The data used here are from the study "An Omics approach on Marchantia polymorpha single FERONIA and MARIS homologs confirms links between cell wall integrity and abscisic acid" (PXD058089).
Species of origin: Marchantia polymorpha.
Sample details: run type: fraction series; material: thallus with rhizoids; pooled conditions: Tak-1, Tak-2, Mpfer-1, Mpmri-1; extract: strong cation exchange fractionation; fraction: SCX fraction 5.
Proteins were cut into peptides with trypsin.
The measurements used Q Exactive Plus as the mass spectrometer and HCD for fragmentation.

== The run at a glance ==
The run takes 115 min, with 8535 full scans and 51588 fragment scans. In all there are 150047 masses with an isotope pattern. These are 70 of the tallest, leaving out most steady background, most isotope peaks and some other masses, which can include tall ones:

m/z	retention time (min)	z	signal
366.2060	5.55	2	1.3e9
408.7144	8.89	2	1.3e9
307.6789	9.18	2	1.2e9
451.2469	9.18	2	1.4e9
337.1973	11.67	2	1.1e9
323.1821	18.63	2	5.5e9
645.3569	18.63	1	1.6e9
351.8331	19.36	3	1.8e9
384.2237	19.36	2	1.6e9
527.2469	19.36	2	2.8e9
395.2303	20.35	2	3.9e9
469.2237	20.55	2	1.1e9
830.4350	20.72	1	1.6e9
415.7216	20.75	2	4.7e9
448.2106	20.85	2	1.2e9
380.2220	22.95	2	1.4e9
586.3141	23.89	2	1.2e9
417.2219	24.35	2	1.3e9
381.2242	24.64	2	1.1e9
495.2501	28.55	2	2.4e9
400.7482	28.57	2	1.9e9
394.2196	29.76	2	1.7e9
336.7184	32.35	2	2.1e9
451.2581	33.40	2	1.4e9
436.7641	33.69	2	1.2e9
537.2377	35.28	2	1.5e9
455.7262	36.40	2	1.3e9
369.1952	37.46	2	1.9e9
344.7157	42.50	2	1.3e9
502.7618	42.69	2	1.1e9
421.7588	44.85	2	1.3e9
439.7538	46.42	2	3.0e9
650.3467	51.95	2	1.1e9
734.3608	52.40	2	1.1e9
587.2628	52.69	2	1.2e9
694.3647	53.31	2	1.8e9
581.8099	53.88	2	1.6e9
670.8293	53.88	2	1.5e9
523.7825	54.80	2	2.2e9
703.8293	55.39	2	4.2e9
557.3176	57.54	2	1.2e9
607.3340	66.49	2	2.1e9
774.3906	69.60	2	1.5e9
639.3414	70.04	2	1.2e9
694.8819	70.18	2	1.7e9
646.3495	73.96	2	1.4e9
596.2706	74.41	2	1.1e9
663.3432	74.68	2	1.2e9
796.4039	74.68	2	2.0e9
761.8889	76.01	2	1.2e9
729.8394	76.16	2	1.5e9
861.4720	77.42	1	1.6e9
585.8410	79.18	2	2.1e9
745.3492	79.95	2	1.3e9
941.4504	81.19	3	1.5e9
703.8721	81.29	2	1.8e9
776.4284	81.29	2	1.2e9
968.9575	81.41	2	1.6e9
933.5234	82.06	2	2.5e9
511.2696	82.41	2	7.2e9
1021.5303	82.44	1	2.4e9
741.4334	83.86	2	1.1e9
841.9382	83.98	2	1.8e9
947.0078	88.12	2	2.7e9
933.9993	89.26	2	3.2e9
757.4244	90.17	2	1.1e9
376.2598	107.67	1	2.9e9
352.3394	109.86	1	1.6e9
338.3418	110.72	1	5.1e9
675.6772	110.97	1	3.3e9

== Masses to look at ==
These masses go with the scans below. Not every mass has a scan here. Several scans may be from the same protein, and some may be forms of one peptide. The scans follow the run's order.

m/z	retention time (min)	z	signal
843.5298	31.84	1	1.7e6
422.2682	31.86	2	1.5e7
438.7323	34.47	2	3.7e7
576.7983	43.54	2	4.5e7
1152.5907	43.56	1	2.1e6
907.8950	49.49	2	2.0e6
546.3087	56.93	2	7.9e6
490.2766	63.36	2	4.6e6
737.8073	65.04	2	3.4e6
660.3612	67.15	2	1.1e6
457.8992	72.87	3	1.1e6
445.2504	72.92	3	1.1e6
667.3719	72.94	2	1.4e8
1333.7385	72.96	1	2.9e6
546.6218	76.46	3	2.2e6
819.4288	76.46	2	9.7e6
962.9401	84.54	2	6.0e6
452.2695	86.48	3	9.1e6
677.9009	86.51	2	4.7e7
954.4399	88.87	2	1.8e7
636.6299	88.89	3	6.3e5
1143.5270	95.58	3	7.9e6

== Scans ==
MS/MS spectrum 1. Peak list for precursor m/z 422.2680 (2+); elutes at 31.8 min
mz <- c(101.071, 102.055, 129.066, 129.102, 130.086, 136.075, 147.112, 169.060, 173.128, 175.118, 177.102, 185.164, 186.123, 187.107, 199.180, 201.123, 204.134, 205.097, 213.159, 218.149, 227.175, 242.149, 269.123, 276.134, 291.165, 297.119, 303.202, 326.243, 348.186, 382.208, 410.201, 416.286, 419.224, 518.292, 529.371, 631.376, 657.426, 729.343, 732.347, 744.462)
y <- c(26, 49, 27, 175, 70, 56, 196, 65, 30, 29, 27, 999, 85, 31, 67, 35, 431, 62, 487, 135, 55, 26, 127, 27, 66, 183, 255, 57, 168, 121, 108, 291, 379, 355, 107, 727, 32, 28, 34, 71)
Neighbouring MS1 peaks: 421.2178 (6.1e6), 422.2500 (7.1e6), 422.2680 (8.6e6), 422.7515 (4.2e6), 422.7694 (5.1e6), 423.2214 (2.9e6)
Suggested sequence: VIIVAGSGK (99%)
Protein: Uncharacterized protein (AXG93_1864s1370, A0A176WPH4)
Peak identities:
* 185.164 = a2
* 631.376 = y7
* 213.159 = b2
* 204.134 = y2
* 419.224 = y5
* 518.292 = y6
* 147.112 = y1
* 129.102 = y1-H2O
* 348.186 = y4
* 186.123 = y2-H2O
* 744.462 = y8
* 130.086 = y1-NH3
* 199.180 = internal II-CO
* 291.165 = y3
* 326.243 = b3
* 227.175 = internal II
* 187.107 = y2-NH3
* 129.066 = internal AG
* 101.071 = internal AG-CO
Likely also present: EGGAIIVGK/2 at m/z 422.25, with y3 303.202, y4 416.286, y5 529.371, y7 657.426

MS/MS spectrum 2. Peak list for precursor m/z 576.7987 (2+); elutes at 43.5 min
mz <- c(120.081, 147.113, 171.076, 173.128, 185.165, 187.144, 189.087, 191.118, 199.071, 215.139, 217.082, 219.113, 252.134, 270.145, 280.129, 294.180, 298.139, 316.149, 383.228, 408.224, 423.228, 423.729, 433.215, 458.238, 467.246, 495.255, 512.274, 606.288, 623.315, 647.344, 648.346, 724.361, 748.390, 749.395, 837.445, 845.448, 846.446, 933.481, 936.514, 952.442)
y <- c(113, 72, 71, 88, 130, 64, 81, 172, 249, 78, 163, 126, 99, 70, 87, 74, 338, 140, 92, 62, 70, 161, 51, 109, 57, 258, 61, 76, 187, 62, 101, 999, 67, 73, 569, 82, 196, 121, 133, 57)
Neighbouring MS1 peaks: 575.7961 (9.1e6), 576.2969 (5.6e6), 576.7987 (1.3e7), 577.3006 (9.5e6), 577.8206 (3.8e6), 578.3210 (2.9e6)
Suggested sequence: ESVITQSNFK (99%)
Protein: Fumarylacetoacetase (Mp_3g04940, A0AAF6AXJ0)
Peak identities:
* 724.361 = y6
* 837.445 = y7
* 298.139 = b3-H2O
* 495.255 = y4
* 199.071 = b2-H2O
* 623.315 = y5
* 217.082 = b2
* 316.149 = b3
* 936.514 = y8
* 120.081 = imm(F)
* 189.087 = a2
* 215.139 = internal IT
* 606.288 = y5-NH3
* 294.180 = y2
* 147.113 = y1
* 187.144 = internal IT-CO
* 408.224 = y3
* 512.274 = y9++

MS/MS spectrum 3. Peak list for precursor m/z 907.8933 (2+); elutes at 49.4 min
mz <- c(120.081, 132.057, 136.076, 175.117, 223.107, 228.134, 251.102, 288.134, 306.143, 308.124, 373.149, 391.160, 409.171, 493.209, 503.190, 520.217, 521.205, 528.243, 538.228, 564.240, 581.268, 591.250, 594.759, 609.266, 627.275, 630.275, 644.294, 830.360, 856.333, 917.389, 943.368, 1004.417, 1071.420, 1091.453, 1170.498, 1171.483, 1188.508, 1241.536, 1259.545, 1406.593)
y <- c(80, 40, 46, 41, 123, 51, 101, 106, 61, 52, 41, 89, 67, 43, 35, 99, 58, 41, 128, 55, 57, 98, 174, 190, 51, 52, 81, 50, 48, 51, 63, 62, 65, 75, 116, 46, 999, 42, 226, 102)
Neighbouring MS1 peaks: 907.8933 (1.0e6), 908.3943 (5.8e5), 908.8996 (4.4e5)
Suggested sequence: SYGTFAPSSSGESSHSQV (99%)
Protein: Uncharacterized protein (Mp_4g04710, A0AAF6B6E4)
Peak identities:
* 1188.508 = y12
* 1259.545 = y13
* 609.266 = b6-H2O
* 594.759 = y12++
* 538.228 = b5-H2O
* 223.107 = a2
* 1170.498 = y12-H2O
* 288.134 = internal GTF-H2O
* 1406.593 = y14
* 251.102 = b2
* 391.160 = b4-H2O
* 644.294 = y6
* 120.081 = imm(F)
* 1091.453 = y11
* 409.171 = b4
* 1004.417 = y10
* 306.143 = internal GTF
* 630.275 = y13++
* 308.124 = b3
* 917.389 = y9
* 228.134 = y2-H2O
* 627.275 = b6
* 830.360 = y8
* 136.076 = imm(Y)
* 1171.483 = b12
* 1241.536 = y13-H2O

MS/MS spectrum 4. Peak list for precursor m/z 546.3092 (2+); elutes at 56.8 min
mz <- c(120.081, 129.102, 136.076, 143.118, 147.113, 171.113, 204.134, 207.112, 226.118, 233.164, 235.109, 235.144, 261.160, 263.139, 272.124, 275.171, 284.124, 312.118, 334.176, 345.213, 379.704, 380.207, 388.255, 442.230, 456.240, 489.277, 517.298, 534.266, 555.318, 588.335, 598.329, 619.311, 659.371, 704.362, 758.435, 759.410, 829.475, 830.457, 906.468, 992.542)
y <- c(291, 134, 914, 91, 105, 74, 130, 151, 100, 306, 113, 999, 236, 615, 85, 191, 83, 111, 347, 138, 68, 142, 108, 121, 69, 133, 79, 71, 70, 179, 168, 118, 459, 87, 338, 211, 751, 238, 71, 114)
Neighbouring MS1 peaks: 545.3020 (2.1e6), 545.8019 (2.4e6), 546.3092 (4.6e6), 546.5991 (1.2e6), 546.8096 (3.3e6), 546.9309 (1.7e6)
Suggested sequence: VYAVAAEIAGK (99%)
Protein: Uncharacterized protein (AXG93_1864s1370, A0A176WPH4)
Peak identities:
* 235.144 = a2
* 136.076 = imm(Y)
* 829.475 = y9
* 263.139 = b2
* 659.371 = y7
* 334.176 = b3
* 758.435 = y8
* 275.171 = y3
* 588.335 = y6
* 207.112 = internal YA-CO
* 129.102 = y1-H2O
* 204.134 = y2
* 992.542 = y10
* 235.109 = internal YA
* 388.255 = y4
* 147.113 = y1
* 143.118 = internal AV-CO
* 704.362 = b7
* 272.124 = internal AAE
* 517.298 = y5
* 171.113 = internal AV

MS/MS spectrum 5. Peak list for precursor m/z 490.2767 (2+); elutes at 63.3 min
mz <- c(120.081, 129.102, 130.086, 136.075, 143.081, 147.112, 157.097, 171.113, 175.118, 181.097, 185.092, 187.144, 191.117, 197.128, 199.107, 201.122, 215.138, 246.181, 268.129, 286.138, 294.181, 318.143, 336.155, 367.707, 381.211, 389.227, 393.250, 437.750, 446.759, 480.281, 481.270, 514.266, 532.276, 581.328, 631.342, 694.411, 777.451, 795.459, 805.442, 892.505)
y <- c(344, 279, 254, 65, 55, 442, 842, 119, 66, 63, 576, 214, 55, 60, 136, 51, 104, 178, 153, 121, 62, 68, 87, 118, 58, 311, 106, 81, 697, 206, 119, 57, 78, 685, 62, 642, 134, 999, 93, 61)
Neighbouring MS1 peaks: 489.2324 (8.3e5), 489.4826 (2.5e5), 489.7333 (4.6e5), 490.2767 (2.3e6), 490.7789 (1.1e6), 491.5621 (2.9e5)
Suggested sequence: SPTLTSFVK (99%)
Protein: Fumarylacetoacetase (Mp_3g04940, A0AAF6AXJ0)
Peak identities:
* 795.459 = y7
* 157.097 = a2
* 446.759 = y8++
* 581.328 = y5
* 694.411 = y6
* 185.092 = b2
* 147.112 = y1
* 120.081 = imm(F)
* 389.227 = y7-H2O++
* 129.102 = y1-H2O
* 130.086 = y1-NH3
* 187.144 = internal TL-CO
* 480.281 = y4
* 246.181 = y2
* 268.129 = b3-H2O
* 199.107 = internal PT
* 777.451 = y7-H2O
* 286.138 = b3
* 171.113 = internal PT-CO
* 481.270 = p-H2O++
* 393.250 = y3
* 215.138 = internal TL
* 336.155 = internal TSF
* 437.750 = y8-H2O++
* 318.143 = internal TSF-H2O
* 181.097 = internal PT-H2O
* 892.505 = y8
* 197.128 = internal TL-H2O
* 381.211 = b4-H2O

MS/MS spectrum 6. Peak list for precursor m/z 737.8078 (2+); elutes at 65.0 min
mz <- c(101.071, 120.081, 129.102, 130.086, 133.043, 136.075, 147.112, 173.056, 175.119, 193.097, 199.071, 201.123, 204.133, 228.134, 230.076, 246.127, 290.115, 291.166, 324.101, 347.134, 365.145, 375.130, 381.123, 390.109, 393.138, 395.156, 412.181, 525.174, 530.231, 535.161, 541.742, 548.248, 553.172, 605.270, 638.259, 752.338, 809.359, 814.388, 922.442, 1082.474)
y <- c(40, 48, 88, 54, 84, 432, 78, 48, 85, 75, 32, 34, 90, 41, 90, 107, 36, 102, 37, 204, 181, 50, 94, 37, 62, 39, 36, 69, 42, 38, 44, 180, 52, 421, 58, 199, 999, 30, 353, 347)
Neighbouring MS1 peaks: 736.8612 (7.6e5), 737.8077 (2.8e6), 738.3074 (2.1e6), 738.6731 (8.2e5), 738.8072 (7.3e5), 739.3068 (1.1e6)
Suggested sequence: GDGYC(+57.02)IGFGPC(+57.02)SGK (99%)
Protein: Fumarylacetoacetase (Mp_3g04940, A0AAF6AXJ0)
Peak identities:
* 809.359 = y8
* 136.075 = imm(Y)
* 605.270 = y6
* 922.442 = y9
* 1082.474 = y10
* 752.338 = y7
* 365.145 = a4
* 548.248 = y5
* 291.166 = y3
* 381.123 = internal GYC(+57.02)
* 230.076 = b3
* 204.133 = y2
* 129.102 = y1-H2O
* 133.043 = imm(C(cam))
* 147.112 = y1
* 525.174 = a5
* 393.138 = b4
* 130.086 = y1-NH3
* 553.172 = b5
* 375.130 = b4-H2O
* 120.081 = imm(F)
* 173.056 = b2
* 541.742 = y10++
* 535.161 = b5-H2O
* 324.101 = internal YC(+57.02)

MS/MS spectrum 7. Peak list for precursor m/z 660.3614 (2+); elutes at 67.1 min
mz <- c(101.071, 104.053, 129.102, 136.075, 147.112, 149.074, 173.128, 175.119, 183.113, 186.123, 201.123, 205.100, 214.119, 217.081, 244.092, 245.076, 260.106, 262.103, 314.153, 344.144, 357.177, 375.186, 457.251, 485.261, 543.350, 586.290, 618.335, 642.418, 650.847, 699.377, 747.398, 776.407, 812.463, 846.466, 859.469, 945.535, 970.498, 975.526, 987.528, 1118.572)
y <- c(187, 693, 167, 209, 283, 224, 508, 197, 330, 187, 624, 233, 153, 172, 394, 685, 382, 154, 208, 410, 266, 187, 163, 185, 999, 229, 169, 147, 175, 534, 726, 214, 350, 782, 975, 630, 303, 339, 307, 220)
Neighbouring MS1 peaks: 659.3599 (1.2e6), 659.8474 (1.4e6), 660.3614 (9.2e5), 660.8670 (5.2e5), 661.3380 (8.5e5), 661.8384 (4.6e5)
Suggested sequence: SSSIVVSGTDLVR (90%)
Protein: Fumarylacetoacetase (Mp_3g04940, A0AAF6AXJ0)
Peak identities:
* 846.466 = y8
* 747.398 = y7
* 945.535 = y9
* 244.092 = b3-H2O
* 357.177 = b4-H2O
* 175.119 = y1
* 375.186 = b4
* 262.103 = b3

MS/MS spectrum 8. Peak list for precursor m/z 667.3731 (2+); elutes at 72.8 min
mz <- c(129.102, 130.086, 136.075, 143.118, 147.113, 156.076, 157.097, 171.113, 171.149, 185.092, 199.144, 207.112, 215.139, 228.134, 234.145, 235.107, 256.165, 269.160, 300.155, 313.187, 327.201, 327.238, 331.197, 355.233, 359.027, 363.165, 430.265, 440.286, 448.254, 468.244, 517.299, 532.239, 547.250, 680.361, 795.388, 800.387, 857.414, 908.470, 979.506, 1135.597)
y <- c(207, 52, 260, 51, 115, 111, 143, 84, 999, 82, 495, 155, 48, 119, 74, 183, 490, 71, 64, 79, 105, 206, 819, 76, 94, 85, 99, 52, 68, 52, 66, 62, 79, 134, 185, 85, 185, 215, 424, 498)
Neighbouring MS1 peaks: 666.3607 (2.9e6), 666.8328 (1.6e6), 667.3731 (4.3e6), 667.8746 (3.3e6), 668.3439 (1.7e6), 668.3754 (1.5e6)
Suggested sequence: VVGVALDYSVPSK (99%)
Protein: UspA domain-containing protein (AXG93_3817s1360, A0A176W1T9)
Peak identities:
* 171.149 = a2
* 331.197 = y3
* 1135.597 = y11
* 199.144 = b2
* 256.165 = b3
* 979.506 = y9
* 136.075 = imm(Y)
* 908.470 = y8
* 129.102 = y1-H2O
* 327.238 = a4
* 795.388 = y7
* 157.097 = internal VG
* 680.361 = y6
* 228.134 = internal GVA
* 147.113 = y1
* 327.201 = internal VGVA
* 430.265 = y4
* 171.113 = internal VA
* 185.092 = internal PS
* 313.187 = y3-H2O
* 355.233 = b4
* 234.145 = y2
* 517.299 = y5
* 300.155 = internal ALD
* 130.086 = y1-NH3
* 143.118 = internal VA-CO

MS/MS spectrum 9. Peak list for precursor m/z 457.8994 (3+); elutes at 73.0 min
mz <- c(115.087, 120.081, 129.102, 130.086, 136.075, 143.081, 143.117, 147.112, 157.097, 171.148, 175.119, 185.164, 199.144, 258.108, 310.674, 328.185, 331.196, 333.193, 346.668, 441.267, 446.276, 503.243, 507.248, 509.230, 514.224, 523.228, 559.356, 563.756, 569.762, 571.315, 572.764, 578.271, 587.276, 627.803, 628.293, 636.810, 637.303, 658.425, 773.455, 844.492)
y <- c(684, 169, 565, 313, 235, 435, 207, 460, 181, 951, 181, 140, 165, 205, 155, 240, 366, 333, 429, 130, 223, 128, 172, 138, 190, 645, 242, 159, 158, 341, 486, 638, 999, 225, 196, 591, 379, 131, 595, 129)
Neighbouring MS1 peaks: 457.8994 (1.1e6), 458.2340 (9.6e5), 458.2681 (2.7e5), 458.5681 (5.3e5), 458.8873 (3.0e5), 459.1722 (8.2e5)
Suggested sequence: VVGVALDYSVPSK + a calcium ion in place of two protons (+37.947 Da) (site open) (40%)
Protein: UspA domain-containing protein (AXG93_3817s1360, A0A176W1T9), if the peptide is right
Peak identities:
* 587.276 = y11++
* 171.148 = a2
* 578.271 = y11-H2O++
* 636.810 = y12++
* 129.102 = y1-H2O
* 147.112 = y1
* 331.196 = y3
* 130.086 = y1-NH3
* 136.075 = imm(Y)
* 627.803 = y12-H2O++
* 628.293 = y12-NH3++
* 157.097 = y3-H2O++
* 199.144 = b2
* 509.230 = y9++

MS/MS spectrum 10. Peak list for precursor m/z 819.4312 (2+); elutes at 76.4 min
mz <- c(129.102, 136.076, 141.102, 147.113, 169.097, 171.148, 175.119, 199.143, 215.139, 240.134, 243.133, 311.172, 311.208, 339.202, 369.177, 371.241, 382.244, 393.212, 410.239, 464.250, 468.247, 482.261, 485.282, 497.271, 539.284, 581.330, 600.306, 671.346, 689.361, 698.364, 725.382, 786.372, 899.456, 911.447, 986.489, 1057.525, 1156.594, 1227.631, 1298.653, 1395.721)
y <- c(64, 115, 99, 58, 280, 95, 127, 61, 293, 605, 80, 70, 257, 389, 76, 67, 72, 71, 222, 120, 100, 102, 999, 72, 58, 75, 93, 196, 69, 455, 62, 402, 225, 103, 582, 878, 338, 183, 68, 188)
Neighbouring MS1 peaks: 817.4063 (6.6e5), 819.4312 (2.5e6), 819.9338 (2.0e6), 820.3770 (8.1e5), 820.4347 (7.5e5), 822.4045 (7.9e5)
Suggested sequence: EIPAAVASLDADPNVR (99%)
Protein: Uncharacterized protein (AXG93_1864s1370, A0A176WPH4)
Peak identities:
* 485.282 = y4
* 1057.525 = y10
* 240.134 = internal PAA
* 986.489 = y9
* 698.364 = y14++
* 786.372 = y7
* 339.202 = internal PAAV
* 1156.594 = y11
* 215.139 = a2
* 169.097 = internal PA
* 899.456 = y8
* 410.239 = internal PAAVA
* 671.346 = y6
* 1395.721 = y14
* 1227.631 = y12
* 175.119 = y1
* 464.250 = b5-H2O
* 482.261 = b5
* 141.102 = internal PA-CO
* 600.306 = y5
* 243.133 = b2
* 581.330 = b6
* 497.271 = internal PAAVAS
* 393.212 = b4-H2O
* 311.172 = internal PNV
* 689.361 = y14-H2O++

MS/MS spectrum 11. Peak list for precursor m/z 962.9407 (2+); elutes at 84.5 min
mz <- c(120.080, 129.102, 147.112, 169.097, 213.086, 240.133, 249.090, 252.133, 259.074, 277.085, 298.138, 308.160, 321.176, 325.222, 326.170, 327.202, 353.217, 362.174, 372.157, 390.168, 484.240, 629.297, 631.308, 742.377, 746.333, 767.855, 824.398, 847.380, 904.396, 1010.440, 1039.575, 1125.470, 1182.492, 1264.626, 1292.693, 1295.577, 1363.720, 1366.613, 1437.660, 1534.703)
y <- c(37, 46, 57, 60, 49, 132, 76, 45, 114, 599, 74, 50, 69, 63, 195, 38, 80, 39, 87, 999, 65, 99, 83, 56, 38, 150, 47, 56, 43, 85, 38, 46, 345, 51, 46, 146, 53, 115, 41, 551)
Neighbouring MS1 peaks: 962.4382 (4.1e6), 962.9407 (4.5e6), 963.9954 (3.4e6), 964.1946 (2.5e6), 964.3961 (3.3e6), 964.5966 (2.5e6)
Suggested sequence: M(+15.99)ELPAAIGDYTDFYSSK via the M+1 peak (99%)
Protein: Fumarylacetoacetase (Mp_3g04940, A0AAF6AXJ0)
Peak identities:
* 390.168 = b3
* 277.085 = b2
* 1534.703 = y14
* 1182.492 = y10
* 326.170 = b3-CH4SO
* 767.855 = y14++
* 1295.577 = y11
* 240.133 = internal PAA
* 1366.613 = y12
* 259.074 = b2-H2O
* 629.297 = b6
* 372.157 = b3-H2O
* 1010.440 = y8
* 631.308 = y5
* 353.217 = internal LPAA
* 249.090 = a2
* 321.176 = y3
* 484.240 = y4
* 169.097 = internal PA
* 147.112 = y1
* 847.380 = y7
* 742.377 = b7
* 213.086 = b2-CH4SO
* 824.398 = y15++
* 129.102 = y1-H2O
* 1125.470 = y9
* 1437.660 = y13
* 362.174 = a3
* 746.333 = y6
* 120.080 = imm(F)

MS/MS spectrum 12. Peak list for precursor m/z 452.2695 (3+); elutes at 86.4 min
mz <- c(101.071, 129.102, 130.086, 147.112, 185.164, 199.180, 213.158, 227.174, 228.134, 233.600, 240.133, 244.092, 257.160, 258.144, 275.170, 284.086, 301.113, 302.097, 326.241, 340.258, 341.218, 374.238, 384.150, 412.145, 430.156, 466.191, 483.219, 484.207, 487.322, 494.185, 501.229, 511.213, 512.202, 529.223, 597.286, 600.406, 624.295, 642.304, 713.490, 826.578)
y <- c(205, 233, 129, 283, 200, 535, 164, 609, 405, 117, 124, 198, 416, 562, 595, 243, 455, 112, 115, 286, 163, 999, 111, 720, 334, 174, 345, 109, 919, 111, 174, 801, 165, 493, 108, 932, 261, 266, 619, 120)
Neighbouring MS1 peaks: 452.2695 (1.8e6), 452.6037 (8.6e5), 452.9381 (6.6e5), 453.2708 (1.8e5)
Suggested sequence: EGDQVLLLIVQK (99%)
Protein: UspA domain-containing protein (AXG93_3817s1360, A0A176W1T9)
Peak identities:
* 374.238 = y3
* 600.406 = y5
* 487.322 = y4
* 511.213 = b5-H2O
* 412.145 = b4-H2O
* 713.490 = y6
* 227.174 = internal LL
* 275.170 = y2
* 258.144 = y2-NH3
* 199.180 = internal LL-CO
* 529.223 = b5
* 301.113 = internal GDQ
* 257.160 = y2-H2O
* 228.134 = internal QV
* 430.156 = b4
* 340.258 = internal LLL
* 147.112 = y1
* 642.304 = b6
* 624.295 = b6-H2O
* 284.086 = b3-H2O
* 129.102 = y1-H2O
* 101.071 = imm(Q)
* 185.164 = internal VL-CO
* 244.092 = internal DQ
* 501.229 = a5
* 512.202 = b5-NH3
* 213.158 = internal VL
* 341.218 = internal QVL
* 130.086 = y1-NH3
* 826.578 = y7
* 326.241 = internal VLL
* 302.097 = b3

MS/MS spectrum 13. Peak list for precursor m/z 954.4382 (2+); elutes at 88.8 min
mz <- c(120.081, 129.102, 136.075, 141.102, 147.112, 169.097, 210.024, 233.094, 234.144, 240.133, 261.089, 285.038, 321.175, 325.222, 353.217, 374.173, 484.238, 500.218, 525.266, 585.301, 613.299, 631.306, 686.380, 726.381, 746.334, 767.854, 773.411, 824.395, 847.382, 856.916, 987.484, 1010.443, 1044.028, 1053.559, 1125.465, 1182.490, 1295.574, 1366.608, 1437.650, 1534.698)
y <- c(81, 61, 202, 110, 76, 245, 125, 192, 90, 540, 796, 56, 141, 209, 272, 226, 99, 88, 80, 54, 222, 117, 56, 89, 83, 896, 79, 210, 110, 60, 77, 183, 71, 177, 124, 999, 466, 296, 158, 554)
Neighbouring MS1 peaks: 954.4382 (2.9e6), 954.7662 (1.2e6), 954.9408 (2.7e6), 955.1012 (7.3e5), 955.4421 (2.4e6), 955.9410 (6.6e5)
Suggested sequence: MELPAAIGDYTDFYSSK (99%)
Protein: Fumarylacetoacetase (Mp_3g04940, A0AAF6AXJ0)
Peak identities:
* 1182.490 = y10
* 767.854 = y14++
* 261.089 = b2
* 1534.698 = y14
* 240.133 = internal PAA
* 1295.574 = y11
* 1366.608 = y12
* 353.217 = internal LPAA
* 169.097 = internal PA
* 374.173 = b3
* 613.299 = b6
* 824.395 = y15++
* 136.075 = imm(Y)
* 233.094 = a2
* 1010.443 = y8
* 1437.650 = y13
* 321.175 = y3
* 1125.465 = y9
* 631.306 = y5
* 141.102 = internal PA-CO
* 847.382 = y7
* 484.238 = y4
* 234.144 = y2
* 726.381 = b7
* 746.334 = y6
* 120.081 = imm(F)
* 525.266 = internal PAAIGD
* 147.112 = y1
* 129.102 = y1-H2O
* 585.301 = a6

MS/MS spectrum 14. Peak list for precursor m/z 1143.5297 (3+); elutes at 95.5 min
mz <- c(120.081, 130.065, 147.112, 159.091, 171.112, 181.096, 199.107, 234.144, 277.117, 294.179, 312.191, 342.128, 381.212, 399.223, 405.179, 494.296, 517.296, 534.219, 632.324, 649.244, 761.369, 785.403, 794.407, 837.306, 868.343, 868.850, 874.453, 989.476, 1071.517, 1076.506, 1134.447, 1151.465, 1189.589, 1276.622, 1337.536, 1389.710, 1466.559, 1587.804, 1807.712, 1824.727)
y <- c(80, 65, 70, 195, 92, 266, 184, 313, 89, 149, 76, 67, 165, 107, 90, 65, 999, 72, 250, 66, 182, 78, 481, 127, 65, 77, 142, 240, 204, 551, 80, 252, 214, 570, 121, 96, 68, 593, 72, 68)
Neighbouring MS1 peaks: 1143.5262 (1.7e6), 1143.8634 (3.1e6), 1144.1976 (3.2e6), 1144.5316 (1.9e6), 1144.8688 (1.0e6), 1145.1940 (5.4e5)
Suggested sequence: FEQEDGMSNLW(+15.99)EETGAPTISLSDLEDPSVSK via the M+1 peak (90%)
Protein: UspA domain-containing protein (AXG93_3817s1360, A0A176W1T9)
Peak identities:
* 517.296 = y5
* 1587.804 = y15
* 1276.622 = y12
* 1076.506 = y10
* 794.407 = y15++
* 234.144 = y2
* 181.096 = internal PT-H2O
* 1151.465 = b10
* 632.324 = y6
* 989.476 = y9
* 1189.589 = y11
* 159.091 = imm(W)
* 199.107 = internal PT
* 761.369 = y7
* 294.179 = internal PTI-H2O
* 874.453 = y8
* 837.306 = b7
* 399.223 = internal PTIS
* 1389.710 = y13
* 171.112 = internal PT-CO
* 405.179 = b3
* 277.117 = b2
* 120.081 = imm(F)
* 1134.447 = b10-NH3
* 785.403 = y15-H2O++
* 312.191 = internal PTI
* 534.219 = b4
* 147.112 = y1
* 342.128 = internal EDP
* 649.244 = b5

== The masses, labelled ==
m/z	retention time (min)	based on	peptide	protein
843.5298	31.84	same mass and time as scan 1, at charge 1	VIIVAGSGK	Uncharacterized protein (A0A176WPH4)
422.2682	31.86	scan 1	VIIVAGSGK	Uncharacterized protein (A0A176WPH4)
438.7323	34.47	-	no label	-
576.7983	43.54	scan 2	ESVITQSNFK	Fumarylacetoacetase (A0AAF6AXJ0)
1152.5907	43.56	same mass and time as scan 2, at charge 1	ESVITQSNFK	Fumarylacetoacetase (A0AAF6AXJ0)
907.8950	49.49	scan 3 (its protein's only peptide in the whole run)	SYGTFAPSSSGESSHSQV	Uncharacterized protein (A0AAF6B6E4) (rests on one peptide)
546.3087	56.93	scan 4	VYAVAAEIAGK	Uncharacterized protein (A0A176WPH4)
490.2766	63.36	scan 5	SPTLTSFVK	Fumarylacetoacetase (A0AAF6AXJ0)
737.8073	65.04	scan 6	GDGYC(+57.02)IGFGPC(+57.02)SGK	Fumarylacetoacetase (A0AAF6AXJ0)
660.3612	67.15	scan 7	SSSIVVSGTDLVR	Fumarylacetoacetase (A0AAF6AXJ0)
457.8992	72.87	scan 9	VVGVALDYSVPSK with a calcium ion in place of two protons (+37.947 Da); the site is not settled (only a guess)	UspA domain-containing protein (A0A176W1T9), if the peptide is right
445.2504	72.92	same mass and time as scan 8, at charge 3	VVGVALDYSVPSK	UspA domain-containing protein (A0A176W1T9)
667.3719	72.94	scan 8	VVGVALDYSVPSK	UspA domain-containing protein (A0A176W1T9)
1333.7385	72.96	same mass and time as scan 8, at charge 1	VVGVALDYSVPSK	UspA domain-containing protein (A0A176W1T9)
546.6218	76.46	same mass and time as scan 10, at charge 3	EIPAAVASLDADPNVR	Uncharacterized protein (A0A176WPH4)
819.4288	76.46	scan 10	EIPAAVASLDADPNVR	Uncharacterized protein (A0A176WPH4)
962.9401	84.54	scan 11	M(+15.99)ELPAAIGDYTDFYSSK via the M+1 peak	Fumarylacetoacetase (A0AAF6AXJ0)
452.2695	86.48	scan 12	EGDQVLLLIVQK	UspA domain-containing protein (A0A176W1T9)
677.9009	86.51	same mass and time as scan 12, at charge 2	EGDQVLLLIVQK	UspA domain-containing protein (A0A176W1T9)
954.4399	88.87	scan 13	MELPAAIGDYTDFYSSK	Fumarylacetoacetase (A0AAF6AXJ0)
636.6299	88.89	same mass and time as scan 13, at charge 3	MELPAAIGDYTDFYSSK	Fumarylacetoacetase (A0AAF6AXJ0)
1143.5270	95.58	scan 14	FEQEDGMSNLW(+15.99)EETGAPTISLSDLEDPSVSK via the M+1 peak	UspA domain-containing protein (A0A176W1T9)

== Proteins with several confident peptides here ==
- Scans 1, 4 and 10: 3 peptides of Uncharacterized protein (AXG93_1864s1370, A0A176WPH4). These scans cover residues 107-131 and 280-290 of its 348 residues.
- Scans 2, 5, 6, 7, 11 and 13: 5 peptides of Fumarylacetoacetase (Mp_3g04940, A0AAF6AXJ0). These scans cover residues 2-10, 121-137, 169-181, 316-325 and 403-416 of its 423 residues.
- Scans 8, 12 and 14: 3 peptides of UspA domain-containing protein (AXG93_3817s1360, A0A176W1T9). These scans cover residues 155-167 and 180-222 of its 313 residues. Scan 9 may belong here too.